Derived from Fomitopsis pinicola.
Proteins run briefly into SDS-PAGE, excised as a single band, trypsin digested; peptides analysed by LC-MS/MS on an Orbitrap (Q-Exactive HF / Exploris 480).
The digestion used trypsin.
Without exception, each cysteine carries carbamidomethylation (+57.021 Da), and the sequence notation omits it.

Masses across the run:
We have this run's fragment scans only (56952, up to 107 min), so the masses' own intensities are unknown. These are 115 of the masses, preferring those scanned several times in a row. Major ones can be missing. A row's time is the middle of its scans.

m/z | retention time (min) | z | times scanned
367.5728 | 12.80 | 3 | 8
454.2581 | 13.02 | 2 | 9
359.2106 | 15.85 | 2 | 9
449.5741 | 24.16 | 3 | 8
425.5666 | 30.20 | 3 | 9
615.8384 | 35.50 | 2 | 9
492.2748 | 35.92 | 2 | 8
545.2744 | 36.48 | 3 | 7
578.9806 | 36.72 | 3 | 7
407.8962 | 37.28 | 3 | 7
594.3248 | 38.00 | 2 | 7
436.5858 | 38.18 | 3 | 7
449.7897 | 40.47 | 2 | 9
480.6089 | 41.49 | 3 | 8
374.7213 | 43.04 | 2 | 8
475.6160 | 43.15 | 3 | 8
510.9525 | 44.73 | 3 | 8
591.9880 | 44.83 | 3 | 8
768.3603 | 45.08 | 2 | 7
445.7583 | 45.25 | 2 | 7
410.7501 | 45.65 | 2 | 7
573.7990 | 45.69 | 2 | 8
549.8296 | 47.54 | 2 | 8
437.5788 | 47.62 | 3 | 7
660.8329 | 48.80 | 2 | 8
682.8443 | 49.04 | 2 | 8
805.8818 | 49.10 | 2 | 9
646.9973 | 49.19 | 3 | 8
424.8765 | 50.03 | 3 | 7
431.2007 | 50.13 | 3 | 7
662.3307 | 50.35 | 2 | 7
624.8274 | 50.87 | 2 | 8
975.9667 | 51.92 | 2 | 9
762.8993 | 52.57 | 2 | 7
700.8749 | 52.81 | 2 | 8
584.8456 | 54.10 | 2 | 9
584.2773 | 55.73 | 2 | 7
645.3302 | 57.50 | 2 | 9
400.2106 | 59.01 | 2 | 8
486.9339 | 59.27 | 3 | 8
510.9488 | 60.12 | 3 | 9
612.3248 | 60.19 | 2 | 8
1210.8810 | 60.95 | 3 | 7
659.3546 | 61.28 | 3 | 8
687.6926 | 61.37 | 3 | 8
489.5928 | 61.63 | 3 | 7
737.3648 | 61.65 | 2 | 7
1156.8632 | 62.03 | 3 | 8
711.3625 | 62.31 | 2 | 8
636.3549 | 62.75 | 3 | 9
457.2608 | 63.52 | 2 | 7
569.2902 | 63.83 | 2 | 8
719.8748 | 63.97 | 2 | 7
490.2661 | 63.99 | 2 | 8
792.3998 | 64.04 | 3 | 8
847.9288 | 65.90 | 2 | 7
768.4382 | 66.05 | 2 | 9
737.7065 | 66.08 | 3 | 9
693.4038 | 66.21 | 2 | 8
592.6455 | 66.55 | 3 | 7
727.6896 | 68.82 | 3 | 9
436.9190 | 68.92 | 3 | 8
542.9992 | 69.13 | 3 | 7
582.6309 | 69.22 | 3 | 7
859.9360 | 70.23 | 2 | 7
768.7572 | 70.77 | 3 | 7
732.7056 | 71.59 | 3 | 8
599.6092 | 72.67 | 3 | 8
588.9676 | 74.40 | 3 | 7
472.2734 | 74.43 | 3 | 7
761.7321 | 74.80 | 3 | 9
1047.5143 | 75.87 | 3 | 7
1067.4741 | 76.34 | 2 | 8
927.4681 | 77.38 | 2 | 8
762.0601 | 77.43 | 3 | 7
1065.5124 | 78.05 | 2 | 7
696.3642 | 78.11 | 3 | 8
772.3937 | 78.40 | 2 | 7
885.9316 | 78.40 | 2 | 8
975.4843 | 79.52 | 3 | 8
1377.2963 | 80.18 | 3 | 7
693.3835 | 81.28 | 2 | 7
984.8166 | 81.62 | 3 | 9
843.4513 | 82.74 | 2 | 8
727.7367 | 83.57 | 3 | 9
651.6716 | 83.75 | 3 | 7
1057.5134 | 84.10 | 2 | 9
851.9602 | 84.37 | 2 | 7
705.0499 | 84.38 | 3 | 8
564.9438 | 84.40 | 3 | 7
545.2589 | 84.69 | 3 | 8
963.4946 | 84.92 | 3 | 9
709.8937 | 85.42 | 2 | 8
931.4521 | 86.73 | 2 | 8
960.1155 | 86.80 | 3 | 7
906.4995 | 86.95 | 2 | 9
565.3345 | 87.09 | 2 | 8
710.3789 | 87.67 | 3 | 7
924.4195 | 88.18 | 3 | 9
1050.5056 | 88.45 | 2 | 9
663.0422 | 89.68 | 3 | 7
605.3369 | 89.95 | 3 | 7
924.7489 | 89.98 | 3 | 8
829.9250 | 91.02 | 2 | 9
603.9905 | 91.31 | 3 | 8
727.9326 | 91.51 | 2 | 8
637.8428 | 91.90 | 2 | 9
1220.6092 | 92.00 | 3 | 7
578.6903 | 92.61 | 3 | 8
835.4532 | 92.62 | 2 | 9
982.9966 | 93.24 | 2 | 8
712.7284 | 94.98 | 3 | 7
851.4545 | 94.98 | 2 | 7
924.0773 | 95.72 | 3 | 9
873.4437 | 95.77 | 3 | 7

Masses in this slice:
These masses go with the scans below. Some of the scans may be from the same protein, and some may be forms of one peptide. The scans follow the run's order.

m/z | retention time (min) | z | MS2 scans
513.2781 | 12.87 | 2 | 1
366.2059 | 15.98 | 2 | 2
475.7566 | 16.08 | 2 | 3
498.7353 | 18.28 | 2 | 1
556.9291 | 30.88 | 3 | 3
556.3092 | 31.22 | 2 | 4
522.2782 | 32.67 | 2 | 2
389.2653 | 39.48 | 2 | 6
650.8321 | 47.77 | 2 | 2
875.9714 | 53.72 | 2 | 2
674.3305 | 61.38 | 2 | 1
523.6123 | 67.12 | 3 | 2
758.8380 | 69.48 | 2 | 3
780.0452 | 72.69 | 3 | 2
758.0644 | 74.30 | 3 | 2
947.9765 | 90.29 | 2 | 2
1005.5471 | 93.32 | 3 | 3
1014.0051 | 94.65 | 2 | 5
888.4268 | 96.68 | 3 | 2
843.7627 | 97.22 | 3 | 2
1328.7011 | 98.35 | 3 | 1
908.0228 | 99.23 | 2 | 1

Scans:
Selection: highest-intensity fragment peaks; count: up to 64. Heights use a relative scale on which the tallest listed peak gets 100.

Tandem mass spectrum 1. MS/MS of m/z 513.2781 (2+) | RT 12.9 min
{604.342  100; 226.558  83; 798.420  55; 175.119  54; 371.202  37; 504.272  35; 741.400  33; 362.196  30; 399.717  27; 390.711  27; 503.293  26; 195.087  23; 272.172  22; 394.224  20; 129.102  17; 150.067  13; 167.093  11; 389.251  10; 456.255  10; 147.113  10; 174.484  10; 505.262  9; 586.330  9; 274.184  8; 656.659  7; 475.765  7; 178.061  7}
Candidate peptides:
1) GGLGHTNTLR (firm, 99%)
From: Pyruvate kinase (FOMPIDRAFT_87594, S8EID1, Fomitopsis schrenkii)
Labelled peaks: 167.09 = internal-GH-CO, 175.12 = y1, 195.09 = internal-GH, 362.20 = y6-H2O^2, 371.20 = y6^2, 389.25 = y3, 390.71 = y7-H2O^2, 399.72 = y7^2, 456.26 = y8^2, 475.77 = y9-H2O^2, 503.29 = y4, 504.27 = precursor-H2O^2, 586.33 = y5-H2O, 604.34 = y5, 741.40 = y6, 798.42 = y7

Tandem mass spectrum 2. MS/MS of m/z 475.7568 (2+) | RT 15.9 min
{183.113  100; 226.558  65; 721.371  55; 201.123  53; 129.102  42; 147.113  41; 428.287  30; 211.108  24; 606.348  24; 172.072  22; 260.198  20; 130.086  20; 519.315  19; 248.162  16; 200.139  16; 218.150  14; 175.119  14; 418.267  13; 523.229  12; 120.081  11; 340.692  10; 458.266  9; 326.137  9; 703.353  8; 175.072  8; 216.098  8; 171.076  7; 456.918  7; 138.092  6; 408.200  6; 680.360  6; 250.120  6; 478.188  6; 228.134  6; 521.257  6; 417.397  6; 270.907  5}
Candidate peptides:
1) GNVHDPLAK (firm, 99%)
From: Dienelactone hydrolase domain-containing protein (FOMPIDRAFT_1030925, S8FM91, Fomitopsis schrenkii)
Labelled peaks: 129.10 = y1-H2O, 130.09 = y1-NH3, 147.11 = y1, 172.07 = b2, 200.14 = y2-H2O, 201.12 = y2-NH3, 218.15 = y2, 340.69 = y6^2, 408.20 = b4, 428.29 = y4, 523.23 = b5

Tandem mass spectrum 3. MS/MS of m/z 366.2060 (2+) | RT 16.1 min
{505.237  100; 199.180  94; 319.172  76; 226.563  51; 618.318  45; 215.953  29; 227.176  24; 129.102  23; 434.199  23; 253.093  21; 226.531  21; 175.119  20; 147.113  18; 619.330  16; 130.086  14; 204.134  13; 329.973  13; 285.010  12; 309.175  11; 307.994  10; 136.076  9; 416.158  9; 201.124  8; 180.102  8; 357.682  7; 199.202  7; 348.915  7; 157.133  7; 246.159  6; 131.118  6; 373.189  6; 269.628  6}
Candidate peptides:
1) LLADGSR (firm, 99%)
From: fumarate hydratase (FOMPIDRAFT_1021913, S8EGJ3, Fomitopsis schrenkii)
Labelled peaks: 175.12 = y1, 199.18 = a2, 227.18 = b2, 319.17 = y3, 434.20 = y4, 505.24 = y5, 618.32 = y6

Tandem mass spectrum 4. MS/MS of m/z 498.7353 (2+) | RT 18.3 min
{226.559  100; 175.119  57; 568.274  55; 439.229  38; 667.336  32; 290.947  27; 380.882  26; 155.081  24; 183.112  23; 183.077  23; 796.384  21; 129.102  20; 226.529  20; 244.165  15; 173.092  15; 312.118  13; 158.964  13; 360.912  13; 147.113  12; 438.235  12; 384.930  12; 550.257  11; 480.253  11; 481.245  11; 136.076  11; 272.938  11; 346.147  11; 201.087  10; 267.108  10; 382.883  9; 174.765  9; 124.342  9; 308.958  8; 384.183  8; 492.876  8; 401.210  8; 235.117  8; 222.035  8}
Candidate peptides:
1) EAEVETYR (firm, 99%)
From: Glucose-6-phosphate isomerase (FOMPIDRAFT_1033695, S8F3E9, Fomitopsis schrenkii)
Labelled peaks: 136.08 = immonium Y, 173.09 = a2, 175.12 = y1, 183.08 = b2-H2O, 201.09 = b2, 312.12 = b3-H2O, 439.23 = y3, 550.26 = y4-H2O, 568.27 = y4, 667.34 = y5, 796.38 = y6

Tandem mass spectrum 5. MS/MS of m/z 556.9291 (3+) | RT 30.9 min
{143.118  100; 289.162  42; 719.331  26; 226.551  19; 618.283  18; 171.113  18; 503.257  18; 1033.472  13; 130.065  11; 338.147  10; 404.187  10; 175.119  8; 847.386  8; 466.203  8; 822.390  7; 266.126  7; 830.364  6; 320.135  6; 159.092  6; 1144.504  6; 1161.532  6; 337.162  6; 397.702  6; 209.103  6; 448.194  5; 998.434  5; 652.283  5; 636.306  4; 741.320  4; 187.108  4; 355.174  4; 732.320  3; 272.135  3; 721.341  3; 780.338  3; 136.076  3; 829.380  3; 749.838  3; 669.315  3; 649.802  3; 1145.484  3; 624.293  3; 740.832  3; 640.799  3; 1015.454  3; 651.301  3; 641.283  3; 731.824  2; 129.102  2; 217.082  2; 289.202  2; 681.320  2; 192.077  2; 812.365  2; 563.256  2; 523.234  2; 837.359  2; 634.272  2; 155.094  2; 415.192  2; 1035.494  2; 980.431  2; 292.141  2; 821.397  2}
Candidate peptides:
1) GIEAHQWQTDVDNR (firm, 99%)
From: Pyruvate kinase (FOMPIDRAFT_87594, S8EID1, Fomitopsis schrenkii)
Labelled peaks: 143.12 = a2, 159.09 = immonium W, 171.11 = b2, 175.12 = y1, 209.10 = internal-AH, 217.08 = internal-TD, 266.13 = internal-HQ, 272.14 = y2-NH3, 289.16 = y2, 320.14 = internal-EAH-H2O, 337.16 = internal-AHQ, 338.15 = internal-EAH, 404.19 = y3, 415.19 = y7-H2O^2, 466.20 = internal-EAHQ, 503.26 = y4, 618.28 = y5, 624.29 = b11-H2O^2, 636.31 = b6, 640.80 = y10-H2O^2, 641.28 = y10-NH3^2, 649.80 = y10^2, 719.33 = y6, 740.83 = y12-H2O^2, 741.32 = y12-NH3^2, 749.84 = y12^2, 822.39 = b7, 829.38 = y7-H2O, 830.36 = y7-NH3, 847.39 = y7, 1015.45 = y8-H2O, 1033.47 = y8, 1144.50 = y9-NH3, 1161.53 = y9

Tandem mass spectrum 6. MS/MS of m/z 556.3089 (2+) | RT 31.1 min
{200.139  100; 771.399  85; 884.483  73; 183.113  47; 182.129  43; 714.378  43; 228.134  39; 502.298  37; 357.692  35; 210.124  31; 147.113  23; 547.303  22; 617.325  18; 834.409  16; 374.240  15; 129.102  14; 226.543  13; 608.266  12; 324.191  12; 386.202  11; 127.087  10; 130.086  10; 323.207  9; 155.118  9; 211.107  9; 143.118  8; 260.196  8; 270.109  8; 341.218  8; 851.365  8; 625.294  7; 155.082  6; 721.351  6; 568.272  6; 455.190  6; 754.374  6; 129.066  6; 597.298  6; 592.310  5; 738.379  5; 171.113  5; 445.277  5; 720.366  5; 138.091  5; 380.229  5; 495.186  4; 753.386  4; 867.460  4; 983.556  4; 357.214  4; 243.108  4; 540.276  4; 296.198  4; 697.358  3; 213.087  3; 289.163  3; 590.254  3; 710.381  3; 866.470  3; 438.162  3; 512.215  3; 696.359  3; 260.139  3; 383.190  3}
Candidate peptides:
1) QVLGPDGANIK (firm, 99%)
From: Pyruvate kinase (FOMPIDRAFT_87594, S8EID1, Fomitopsis schrenkii)
Labelled peaks: 127.09 = internal-GP-CO, 129.07 = internal-GA, 129.10 = y1-H2O, 130.09 = y1-NH3, 143.12 = internal-LG-CO, 147.11 = y1, 155.08 = internal-GP, 171.11 = internal-LG, 200.14 = a2, 210.12 = b2-H2O, 211.11 = b2-NH3, 213.09 = internal-PD, 228.13 = b2, 243.11 = internal-GAN, 260.20 = y2, 270.11 = internal-GPD, 323.21 = b3-H2O, 324.19 = b3-NH3, 341.22 = b3, 357.21 = y3-NH3, 357.69 = y7^2, 374.24 = y3, 380.23 = b4-H2O, 383.19 = internal-LGPD, 386.20 = y8^2, 445.28 = y4, 455.19 = internal-PDGAN, 502.30 = y5, 547.30 = precursor-H2O^2, 568.27 = internal-PDGANI, 592.31 = b6-H2O, 617.33 = y6, 697.36 = y7-NH3, 710.38 = a8, 714.38 = y7, 720.37 = b8-H2O, 721.35 = b8-NH3, 738.38 = b8, 753.39 = y8-H2O, 754.37 = y8-NH3, 771.40 = y8, 834.41 = b9-H2O, 866.47 = y9-H2O, 867.46 = y9-NH3, 884.48 = y9, 983.56 = y10

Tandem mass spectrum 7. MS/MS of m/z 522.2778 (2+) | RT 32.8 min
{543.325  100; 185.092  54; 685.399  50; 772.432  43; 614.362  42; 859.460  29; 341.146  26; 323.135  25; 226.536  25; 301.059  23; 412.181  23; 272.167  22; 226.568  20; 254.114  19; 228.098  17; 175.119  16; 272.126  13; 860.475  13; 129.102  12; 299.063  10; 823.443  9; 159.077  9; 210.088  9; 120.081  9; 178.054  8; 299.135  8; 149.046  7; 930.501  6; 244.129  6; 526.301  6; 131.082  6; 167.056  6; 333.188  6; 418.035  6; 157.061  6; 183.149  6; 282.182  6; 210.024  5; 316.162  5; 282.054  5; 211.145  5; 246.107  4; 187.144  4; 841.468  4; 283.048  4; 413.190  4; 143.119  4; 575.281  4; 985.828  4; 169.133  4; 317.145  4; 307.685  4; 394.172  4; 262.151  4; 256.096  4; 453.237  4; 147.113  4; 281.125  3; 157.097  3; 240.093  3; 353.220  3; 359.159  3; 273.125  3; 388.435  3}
Candidate peptides:
1) [Acetyl]-AASSAAPIASR (firm, 99%)
From: Pyruvate kinase (FOMPIDRAFT_87594, S8EID1, Fomitopsis schrenkii)
Labelled peaks: 131.08 = internal-AS-CO, 157.10 = a2, 159.08 = internal-AS, 175.12 = y1, 183.15 = internal-PI-CO, 185.09 = b2, 211.15 = internal-PI, 228.10 = internal-ASS-H2O, 244.13 = a3, 246.11 = internal-ASS, 254.11 = b3-H2O, 262.15 = y2, 272.13 = b3, 272.17 = y5^2, 282.18 = internal-API, 307.69 = y6^2, 316.16 = y3-NH3, 317.15 = internal-ASSA, 333.19 = y3, 341.15 = b4-H2O, 353.22 = internal-AAPI, 359.16 = b4, 412.18 = b5-H2O, 526.30 = y5-NH3, 543.33 = y5, 614.36 = y6, 685.40 = y7, 772.43 = y8, 859.46 = y9, 930.50 = y10

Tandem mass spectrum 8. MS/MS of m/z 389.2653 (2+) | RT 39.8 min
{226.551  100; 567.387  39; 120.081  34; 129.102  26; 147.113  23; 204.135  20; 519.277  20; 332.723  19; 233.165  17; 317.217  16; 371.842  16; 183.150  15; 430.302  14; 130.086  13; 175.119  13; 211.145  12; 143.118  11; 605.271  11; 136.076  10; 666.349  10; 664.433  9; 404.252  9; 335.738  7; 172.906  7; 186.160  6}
Candidate peptides:
1) LPPPLIK (tentative, 50%)
From: fumarate hydratase (FOMPIDRAFT_1021913, S8EGJ3, Fomitopsis schrenkii), if the peptide is right
Labelled peaks: 129.10 = y1-H2O, 130.09 = y1-NH3, 147.11 = y1, 183.15 = a2, 211.15 = b2, 332.72 = y6^2, 567.39 = y5, 664.43 = y6
Probable second peptide in the scan: LFDSIGK/2 at m/z 390.22, with 204.14 = y2, 317.22 = y3, 404.25 = y4, 519.28 = y5, 666.35 = y6

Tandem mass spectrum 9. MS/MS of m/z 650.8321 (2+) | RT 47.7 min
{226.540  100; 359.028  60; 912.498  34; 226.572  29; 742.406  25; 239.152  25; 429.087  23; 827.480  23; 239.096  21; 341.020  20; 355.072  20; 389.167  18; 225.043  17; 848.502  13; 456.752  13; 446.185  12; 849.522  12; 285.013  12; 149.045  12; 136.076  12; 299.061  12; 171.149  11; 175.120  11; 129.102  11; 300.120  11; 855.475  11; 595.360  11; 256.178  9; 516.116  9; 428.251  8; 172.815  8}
Candidate peptides:
1) VRPELM[Oxidation]LGPSDA (good, 90%)
From: fumarate hydratase (FOMPIDRAFT_1021913, S8EGJ3, Fomitopsis schrenkii)
Labelled peaks: 239.15 = b2-NH3, 256.18 = b2, 300.12 = internal-PSD, 389.17 = y4, 446.19 = y5, 456.75 = b8^2, 595.36 = b5, 827.48 = a7, 848.50 = b8-CH4SO, 855.48 = b7, 912.50 = b8

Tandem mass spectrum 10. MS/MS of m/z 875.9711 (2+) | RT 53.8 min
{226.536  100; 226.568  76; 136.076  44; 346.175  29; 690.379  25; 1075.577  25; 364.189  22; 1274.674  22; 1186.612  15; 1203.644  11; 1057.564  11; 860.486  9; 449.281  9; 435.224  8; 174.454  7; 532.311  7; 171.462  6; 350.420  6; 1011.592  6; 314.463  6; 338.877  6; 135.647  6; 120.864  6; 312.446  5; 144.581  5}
Candidate peptides:
1) LSYLAQGGTAVGTGLNTK (good, 90%)
From: fumarate hydratase (FOMPIDRAFT_1021913, S8EGJ3, Fomitopsis schrenkii)
Labelled peaks: 136.08 = immonium Y, 346.18 = b3-H2O, 364.19 = b3, 435.22 = internal-SYLA, 532.31 = y5, 690.38 = y7, 860.49 = y9, 1057.56 = y12-H2O, 1075.58 = y12, 1186.61 = y13-NH3, 1203.64 = y13, 1274.67 = y14

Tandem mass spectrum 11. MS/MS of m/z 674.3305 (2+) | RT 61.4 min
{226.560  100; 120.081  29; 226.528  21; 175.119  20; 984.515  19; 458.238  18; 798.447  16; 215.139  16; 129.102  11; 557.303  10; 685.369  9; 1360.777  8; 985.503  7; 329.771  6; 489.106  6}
Candidate peptides:
1) DTFGELQVPADR (firm, 99%)
From: fumarate hydratase (FOMPIDRAFT_1021913, S8EGJ3, Fomitopsis schrenkii)
Labelled peaks: 120.08 = immonium F, 175.12 = y1, 458.24 = y4, 557.30 = y5, 685.37 = y6, 798.45 = y7, 984.52 = y9

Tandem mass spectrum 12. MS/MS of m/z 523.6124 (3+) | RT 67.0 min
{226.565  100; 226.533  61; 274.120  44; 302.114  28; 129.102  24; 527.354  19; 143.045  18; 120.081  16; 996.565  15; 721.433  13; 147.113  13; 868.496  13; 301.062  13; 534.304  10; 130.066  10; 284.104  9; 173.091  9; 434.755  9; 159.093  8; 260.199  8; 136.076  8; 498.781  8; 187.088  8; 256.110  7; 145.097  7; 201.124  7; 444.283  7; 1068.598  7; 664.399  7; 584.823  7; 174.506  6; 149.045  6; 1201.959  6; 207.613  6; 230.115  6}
Candidate peptides:
1) DWVTAGAFGHPAVLK (firm, 99%)
From: Dienelactone hydrolase domain-containing protein (FOMPIDRAFT_1030925, S8FM91, Fomitopsis schrenkii)
Labelled peaks: 120.08 = immonium F, 129.10 = y1-H2O, 145.10 = internal-TA-CO, 147.11 = y1, 159.09 = immonium W, 173.09 = internal-TA, 201.12 = internal-VT, 260.20 = y2, 274.12 = a2, 284.10 = b2-H2O, 302.11 = b2, 434.76 = y8^2, 498.78 = y10^2, 527.35 = y5, 534.30 = y11^2, 584.82 = y12^2, 721.43 = y7, 868.50 = y8, 996.57 = y10

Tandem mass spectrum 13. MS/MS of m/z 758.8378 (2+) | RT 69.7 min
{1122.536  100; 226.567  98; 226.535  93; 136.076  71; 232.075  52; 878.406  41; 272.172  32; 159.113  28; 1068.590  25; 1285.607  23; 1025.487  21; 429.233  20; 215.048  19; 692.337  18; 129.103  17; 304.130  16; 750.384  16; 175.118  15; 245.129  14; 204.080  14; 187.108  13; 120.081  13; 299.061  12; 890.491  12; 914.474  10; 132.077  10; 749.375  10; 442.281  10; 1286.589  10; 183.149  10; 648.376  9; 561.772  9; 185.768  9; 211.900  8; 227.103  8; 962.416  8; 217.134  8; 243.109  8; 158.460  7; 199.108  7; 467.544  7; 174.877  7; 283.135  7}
Candidate peptides:
1) ACYPFWYQEPR (firm, 99%)
From: Pyruvate kinase (FOMPIDRAFT_87594, S8EID1, Fomitopsis schrenkii)
Labelled peaks: 120.08 = immonium F, 136.08 = immonium Y, 175.12 = y1, 199.11 = internal-EP-CO, 204.08 = a2, 217.13 = internal-PF-CO, 227.10 = internal-EP, 232.08 = b2, 245.13 = internal-PF, 272.17 = y2, 561.77 = y8^2, 692.34 = y5, 1025.49 = y7, 1122.54 = y8, 1285.61 = y9

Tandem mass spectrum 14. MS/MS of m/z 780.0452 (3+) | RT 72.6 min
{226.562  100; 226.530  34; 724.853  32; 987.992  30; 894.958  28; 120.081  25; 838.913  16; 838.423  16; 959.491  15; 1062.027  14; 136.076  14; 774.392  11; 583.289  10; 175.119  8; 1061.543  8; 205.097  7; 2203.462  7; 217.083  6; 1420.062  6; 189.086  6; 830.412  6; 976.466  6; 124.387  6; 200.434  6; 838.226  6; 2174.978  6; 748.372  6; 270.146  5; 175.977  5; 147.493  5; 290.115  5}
Candidate peptides:
1) DTFGELQVPADRYWGAQTQR (good, 90%)
From: fumarate hydratase (FOMPIDRAFT_1021913, S8EGJ3, Fomitopsis schrenkii)
Labelled peaks: 120.08 = immonium F, 136.08 = immonium Y, 175.12 = y1, 189.09 = a2, 205.10 = internal-FG, 217.08 = b2, 583.29 = y9^2, 724.85 = y12^2, 774.39 = y13^2, 838.42 = y14^2, 894.96 = y15^2, 959.49 = y16^2, 987.99 = y17^2, 1061.54 = y18^2

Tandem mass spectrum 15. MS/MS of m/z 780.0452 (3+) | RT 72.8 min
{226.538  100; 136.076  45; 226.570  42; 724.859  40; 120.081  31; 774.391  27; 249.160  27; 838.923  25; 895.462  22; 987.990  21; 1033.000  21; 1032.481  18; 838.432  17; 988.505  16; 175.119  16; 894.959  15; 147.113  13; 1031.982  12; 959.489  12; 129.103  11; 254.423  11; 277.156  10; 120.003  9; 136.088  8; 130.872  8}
The same precursor as scan 14 and at about the same time. Recurring here: that scan's y1, y12^2, y13^2, y14^2, y15^2, y16^2 and y17^2.
Candidate peptides:
1) DTFGELQVPADRYWGAQTQR (good, 90%)
From: fumarate hydratase (FOMPIDRAFT_1021913, S8EGJ3, Fomitopsis schrenkii)
Labelled peaks: 120.08 = immonium F, 136.08 = immonium Y, 175.12 = y1, 724.86 = y12^2, 774.39 = y13^2, 838.43 = y14^2, 894.96 = y15^2, 895.46 = y15^2 M+1, 959.49 = y16^2, 987.99 = y17^2

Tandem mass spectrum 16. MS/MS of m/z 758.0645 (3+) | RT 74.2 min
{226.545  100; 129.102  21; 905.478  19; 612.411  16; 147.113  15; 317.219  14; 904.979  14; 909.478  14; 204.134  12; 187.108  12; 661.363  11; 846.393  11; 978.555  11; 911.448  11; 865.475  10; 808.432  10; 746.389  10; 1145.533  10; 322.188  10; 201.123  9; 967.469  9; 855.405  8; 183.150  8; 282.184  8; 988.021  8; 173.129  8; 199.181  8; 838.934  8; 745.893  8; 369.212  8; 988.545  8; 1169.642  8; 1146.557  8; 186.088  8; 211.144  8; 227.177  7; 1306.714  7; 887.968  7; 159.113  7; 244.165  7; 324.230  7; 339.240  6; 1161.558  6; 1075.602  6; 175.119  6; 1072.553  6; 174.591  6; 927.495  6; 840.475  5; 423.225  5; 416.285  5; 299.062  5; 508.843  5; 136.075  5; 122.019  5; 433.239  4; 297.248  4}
Candidate peptides:
1) KPLLLSCAEVDHTFPLEFR (good, 90%)
From: Dienelactone hydrolase domain-containing protein (FOMPIDRAFT_1030925, S8FM91, Fomitopsis schrenkii)
Labelled peaks: 175.12 = y1, 322.19 = y2, 339.24 = b3, 661.36 = y5, 808.43 = y6, 909.48 = y7, 967.47 = y16^2, 1072.55 = y18^2, 1161.56 = y9

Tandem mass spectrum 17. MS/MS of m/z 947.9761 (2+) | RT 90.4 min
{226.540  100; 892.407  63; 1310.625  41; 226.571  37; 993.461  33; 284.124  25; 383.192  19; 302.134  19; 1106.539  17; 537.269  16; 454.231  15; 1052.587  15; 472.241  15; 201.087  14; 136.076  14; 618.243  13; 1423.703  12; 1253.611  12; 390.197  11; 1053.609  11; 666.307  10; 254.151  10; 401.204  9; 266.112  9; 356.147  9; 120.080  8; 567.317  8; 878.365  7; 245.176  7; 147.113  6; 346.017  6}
Candidate peptides:
1) EATVALGFLTPEEFDQK (firm, 99%)
From: fumarate hydratase (FOMPIDRAFT_1021913, S8EGJ3, Fomitopsis schrenkii)
Labelled peaks: 120.08 = immonium F, 147.11 = y1, 201.09 = b2, 284.12 = b3-H2O, 302.13 = b3, 356.15 = internal-PEE, 383.19 = b4-H2O, 390.20 = y3, 401.20 = b4, 454.23 = b5-H2O, 472.24 = b5, 537.27 = y4, 567.32 = b6-H2O, 618.24 = internal-PEEFD, 666.31 = y5, 892.41 = y7, 993.46 = y8, 1106.54 = y9, 1253.61 = y10, 1310.63 = y11, 1423.70 = y12

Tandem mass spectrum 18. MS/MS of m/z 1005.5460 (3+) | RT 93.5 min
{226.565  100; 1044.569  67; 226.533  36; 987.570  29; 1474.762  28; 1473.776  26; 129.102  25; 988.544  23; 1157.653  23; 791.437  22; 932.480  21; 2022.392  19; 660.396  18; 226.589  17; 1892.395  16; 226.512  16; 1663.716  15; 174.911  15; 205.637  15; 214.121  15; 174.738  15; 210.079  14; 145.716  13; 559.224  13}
Candidate peptides:
1) GYTGKPINTIVNIGIGGSDLGPVMVTEALK (tentative, 60%)
From: Glucose-6-phosphate isomerase (FOMPIDRAFT_1033695, S8F3E9, Fomitopsis schrenkii), if the peptide is right
Labelled peaks: 129.10 = y1-H2O, 660.40 = y6, 791.44 = y7, 932.48 = b9, 987.57 = y9, 1044.57 = y10, 1157.65 = y11, 1473.78 = y15

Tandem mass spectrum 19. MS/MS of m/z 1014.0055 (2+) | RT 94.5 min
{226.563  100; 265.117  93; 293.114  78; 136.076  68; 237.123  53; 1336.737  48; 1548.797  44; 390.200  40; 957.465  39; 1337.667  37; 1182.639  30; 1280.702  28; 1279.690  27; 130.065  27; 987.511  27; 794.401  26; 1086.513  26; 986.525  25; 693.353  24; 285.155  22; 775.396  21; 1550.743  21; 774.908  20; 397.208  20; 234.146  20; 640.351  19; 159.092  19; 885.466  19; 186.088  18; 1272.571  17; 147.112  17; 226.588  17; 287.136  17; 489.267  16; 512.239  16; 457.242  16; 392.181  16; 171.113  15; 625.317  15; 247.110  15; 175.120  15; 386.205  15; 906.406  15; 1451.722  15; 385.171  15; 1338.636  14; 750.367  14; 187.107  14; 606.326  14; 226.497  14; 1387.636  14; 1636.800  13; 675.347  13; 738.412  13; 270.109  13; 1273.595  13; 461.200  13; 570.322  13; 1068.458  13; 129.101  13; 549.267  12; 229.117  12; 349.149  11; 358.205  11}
Candidate peptides:
1) EYVSPDGPPVTFLLDYSK (firm, 99%)
From: Glucose-6-phosphate isomerase (FOMPIDRAFT_1033695, S8F3E9, Fomitopsis schrenkii)
Labelled peaks: 129.10 = y1-H2O, 136.08 = immonium Y, 147.11 = y1, 187.11 = internal-VS, 229.12 = internal-LD, 234.15 = y2, 265.12 = a2, 270.11 = internal-PDG, 293.11 = b2, 392.18 = b3, 397.21 = y3, 461.20 = b4-H2O, 489.27 = internal-FLLD, 512.24 = y4, 625.32 = y5, 640.35 = y11^2, 738.41 = y6, 774.91 = y14^2, 885.47 = y7, 986.53 = y8, 1182.64 = y10, 1279.69 = y11, 1280.70 = y11 M+1, 1336.74 = y12, 1451.72 = y13, 1548.80 = y14

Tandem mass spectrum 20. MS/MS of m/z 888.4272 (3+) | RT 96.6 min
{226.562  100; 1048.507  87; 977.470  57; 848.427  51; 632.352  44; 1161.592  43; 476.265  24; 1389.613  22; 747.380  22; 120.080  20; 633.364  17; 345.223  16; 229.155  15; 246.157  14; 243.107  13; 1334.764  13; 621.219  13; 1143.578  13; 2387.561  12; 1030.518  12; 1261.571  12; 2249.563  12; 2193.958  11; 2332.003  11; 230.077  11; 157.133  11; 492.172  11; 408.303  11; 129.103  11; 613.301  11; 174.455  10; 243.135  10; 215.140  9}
Candidate peptides:
1) IENQQGVDNFDEILAETDGVMVAR (firm, 99%)
From: Pyruvate kinase (FOMPIDRAFT_87594, S8EID1, Fomitopsis schrenkii)
Labelled peaks: 120.08 = immonium F, 215.14 = a2, 230.08 = internal-DN, 243.11 = internal-NQ, 243.14 = b2, 246.16 = y2, 345.22 = y3, 476.27 = y4, 492.17 = internal-DNFD, 613.30 = b5, 632.35 = y6, 747.38 = y7, 848.43 = y8, 977.47 = y9, 1048.51 = y10, 1143.58 = y11-H2O, 1161.59 = y11

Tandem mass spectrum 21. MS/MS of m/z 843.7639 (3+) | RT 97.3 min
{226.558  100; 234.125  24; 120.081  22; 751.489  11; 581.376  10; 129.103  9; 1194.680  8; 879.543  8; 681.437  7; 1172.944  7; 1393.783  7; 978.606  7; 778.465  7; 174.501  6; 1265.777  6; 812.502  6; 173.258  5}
Candidate peptides:
1) NFNDFQIQEAGASEVQAVLAHIK (good, 90%)
From: Glucose-6-phosphate isomerase (FOMPIDRAFT_1033695, S8F3E9, Fomitopsis schrenkii)
Labelled peaks: 120.08 = immonium F, 129.10 = y1-H2O, 234.13 = a2, 581.38 = y5, 751.49 = y7, 879.54 = y8, 978.61 = y9, 1194.68 = y11, 1393.78 = y14

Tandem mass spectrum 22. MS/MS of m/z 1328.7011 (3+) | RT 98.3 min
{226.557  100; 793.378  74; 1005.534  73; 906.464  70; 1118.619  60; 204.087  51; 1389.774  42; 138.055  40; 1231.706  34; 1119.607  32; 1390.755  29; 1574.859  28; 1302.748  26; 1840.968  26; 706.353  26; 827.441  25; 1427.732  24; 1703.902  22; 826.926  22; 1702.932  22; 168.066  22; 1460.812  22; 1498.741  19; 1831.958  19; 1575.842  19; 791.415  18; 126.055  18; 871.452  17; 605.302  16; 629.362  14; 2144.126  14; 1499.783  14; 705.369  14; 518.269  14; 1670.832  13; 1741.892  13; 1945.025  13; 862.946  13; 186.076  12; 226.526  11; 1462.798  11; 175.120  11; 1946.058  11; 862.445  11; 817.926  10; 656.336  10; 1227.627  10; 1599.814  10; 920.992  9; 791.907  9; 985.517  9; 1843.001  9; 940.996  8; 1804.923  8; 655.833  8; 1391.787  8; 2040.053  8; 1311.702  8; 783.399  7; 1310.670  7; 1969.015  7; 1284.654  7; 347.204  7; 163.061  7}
Candidate peptides:
1) LTTPRPTETTETVATAAVGAALEQNASAIIVLSTSGNTAR (firm, 99%)
From: Pyruvate kinase (FOMPIDRAFT_87594, S8EID1, Fomitopsis schrenkii)
Labelled peaks: 175.12 = y1, 347.20 = y3, 518.27 = y5, 605.30 = y6, 655.83 = b12-H2O^2, 656.34 = b12-NH3^2, 705.37 = b13-H2O^2, 706.35 = y7, 791.42 = b15-H2O^2, 791.91 = b15-NH3^2, 793.38 = y8, 826.93 = b16-H2O^2, 862.45 = b17-H2O^2, 862.95 = b17-NH3^2, 871.45 = b17^2, 906.46 = y9, 920.99 = b18^2, 941.00 = b19-NH3^2, 1005.53 = y10, 1118.62 = y11, 1227.63 = b11, 1231.71 = y12, 1302.75 = y13, 1310.67 = b12-H2O, 1389.77 = y14, 1427.73 = b13, 1460.81 = y15, 1574.86 = y16, 1599.81 = b15, 1670.83 = b16, 1702.93 = y17, 1741.89 = b17, 1831.96 = y18, 1840.97 = b18, 1945.03 = y19, 1969.02 = b20, 2040.05 = b21, 2144.13 = y22

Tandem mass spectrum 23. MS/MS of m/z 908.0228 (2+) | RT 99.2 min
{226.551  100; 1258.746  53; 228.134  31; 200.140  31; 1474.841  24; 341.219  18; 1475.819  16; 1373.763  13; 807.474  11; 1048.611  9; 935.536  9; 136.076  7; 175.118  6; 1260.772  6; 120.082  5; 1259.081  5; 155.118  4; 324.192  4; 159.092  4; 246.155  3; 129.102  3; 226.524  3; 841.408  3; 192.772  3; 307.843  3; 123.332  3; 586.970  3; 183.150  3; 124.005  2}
Candidate peptides:
1) NLITDPILQTLFSLAR (firm, 99%)
From: Glucose-6-phosphate isomerase (FOMPIDRAFT_1033695, S8F3E9, Fomitopsis schrenkii)
Labelled peaks: 120.08 = immonium F, 175.12 = y1, 200.14 = a2, 228.13 = b2, 246.16 = y2, 324.19 = b3-NH3, 341.22 = b3, 807.47 = y7, 935.54 = y8, 1048.61 = y9, 1258.75 = y11, 1373.76 = y12, 1474.84 = y13

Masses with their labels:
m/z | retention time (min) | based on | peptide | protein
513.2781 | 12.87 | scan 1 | GGLGHTNTLR | Pyruvate kinase (S8EID1)
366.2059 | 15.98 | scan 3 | LLADGSR | fumarate hydratase (S8EGJ3)
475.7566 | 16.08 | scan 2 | GNVHDPLAK | Dienelactone hydrolase domain-containing protein (S8FM91)
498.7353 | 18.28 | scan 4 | EAEVETYR | Glucose-6-phosphate isomerase (S8F3E9)
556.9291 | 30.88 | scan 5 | GIEAHQWQTDVDNR | Pyruvate kinase (S8EID1)
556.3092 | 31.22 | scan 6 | QVLGPDGANIK | Pyruvate kinase (S8EID1)
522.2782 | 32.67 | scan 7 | [Acetyl]-AASSAAPIASR | Pyruvate kinase (S8EID1)
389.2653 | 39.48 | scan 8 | LPPPLIK (only a guess) | fumarate hydratase (S8EGJ3), if the peptide is right
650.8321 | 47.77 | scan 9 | VRPELM[Oxidation]LGPSDA | fumarate hydratase (S8EGJ3)
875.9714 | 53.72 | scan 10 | LSYLAQGGTAVGTGLNTK | fumarate hydratase (S8EGJ3)
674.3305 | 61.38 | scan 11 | DTFGELQVPADR | fumarate hydratase (S8EGJ3)
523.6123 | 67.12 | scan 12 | DWVTAGAFGHPAVLK | Dienelactone hydrolase domain-containing protein (S8FM91)
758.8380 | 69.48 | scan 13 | ACYPFWYQEPR | Pyruvate kinase (S8EID1)
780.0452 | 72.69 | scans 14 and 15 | DTFGELQVPADRYWGAQTQR | fumarate hydratase (S8EGJ3)
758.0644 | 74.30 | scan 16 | KPLLLSCAEVDHTFPLEFR | Dienelactone hydrolase domain-containing protein (S8FM91)
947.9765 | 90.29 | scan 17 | EATVALGFLTPEEFDQK | fumarate hydratase (S8EGJ3)
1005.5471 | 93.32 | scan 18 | GYTGKPINTIVNIGIGGSDLGPVMVTEALK (uncertain) | Glucose-6-phosphate isomerase (S8F3E9), if the peptide is right
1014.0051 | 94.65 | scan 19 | EYVSPDGPPVTFLLDYSK | Glucose-6-phosphate isomerase (S8F3E9)
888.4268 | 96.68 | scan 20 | IENQQGVDNFDEILAETDGVMVAR | Pyruvate kinase (S8EID1)
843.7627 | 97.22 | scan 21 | NFNDFQIQEAGASEVQAVLAHIK | Glucose-6-phosphate isomerase (S8F3E9)
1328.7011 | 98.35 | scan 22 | LTTPRPTETTETVATAAVGAALEQNASAIIVLSTSGNTAR | Pyruvate kinase (S8EID1)
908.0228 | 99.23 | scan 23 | NLITDPILQTLFSLAR | Glucose-6-phosphate isomerase (S8F3E9)

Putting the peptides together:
- Scans 1, 5, 6, 7, 13, 20 and 22: 7 peptides of Pyruvate kinase (FOMPIDRAFT_87594, S8EID1, Fomitopsis schrenkii). These scans cover residues 2-12, 250-260, 265-288, 394-433, 462-486 and 514-523 of its 541 residues.
- Scans 2, 12 and 16: 3 peptides of Dienelactone hydrolase domain-containing protein (FOMPIDRAFT_1030925, S8FM91, Fomitopsis schrenkii). These scans cover residues 154-168, 177-195 and 225-233 of its 258 residues.
- Scans 3, 9, 10, 11, 14, 15 and 17: 6 peptides of fumarate hydratase (FOMPIDRAFT_1021913, S8EGJ3, Fomitopsis schrenkii). These scans cover residues 11-30, 225-242, 378-384 and 440-468 of its 468 residues. Scan 8 may belong here too.
- Scans 4, 19, 21 and 23: 4 peptides of Glucose-6-phosphate isomerase (FOMPIDRAFT_1033695, S8F3E9, Fomitopsis schrenkii). These scans cover residues 45-86 and 110-132 of its 552 residues. Scan 18 may belong here too.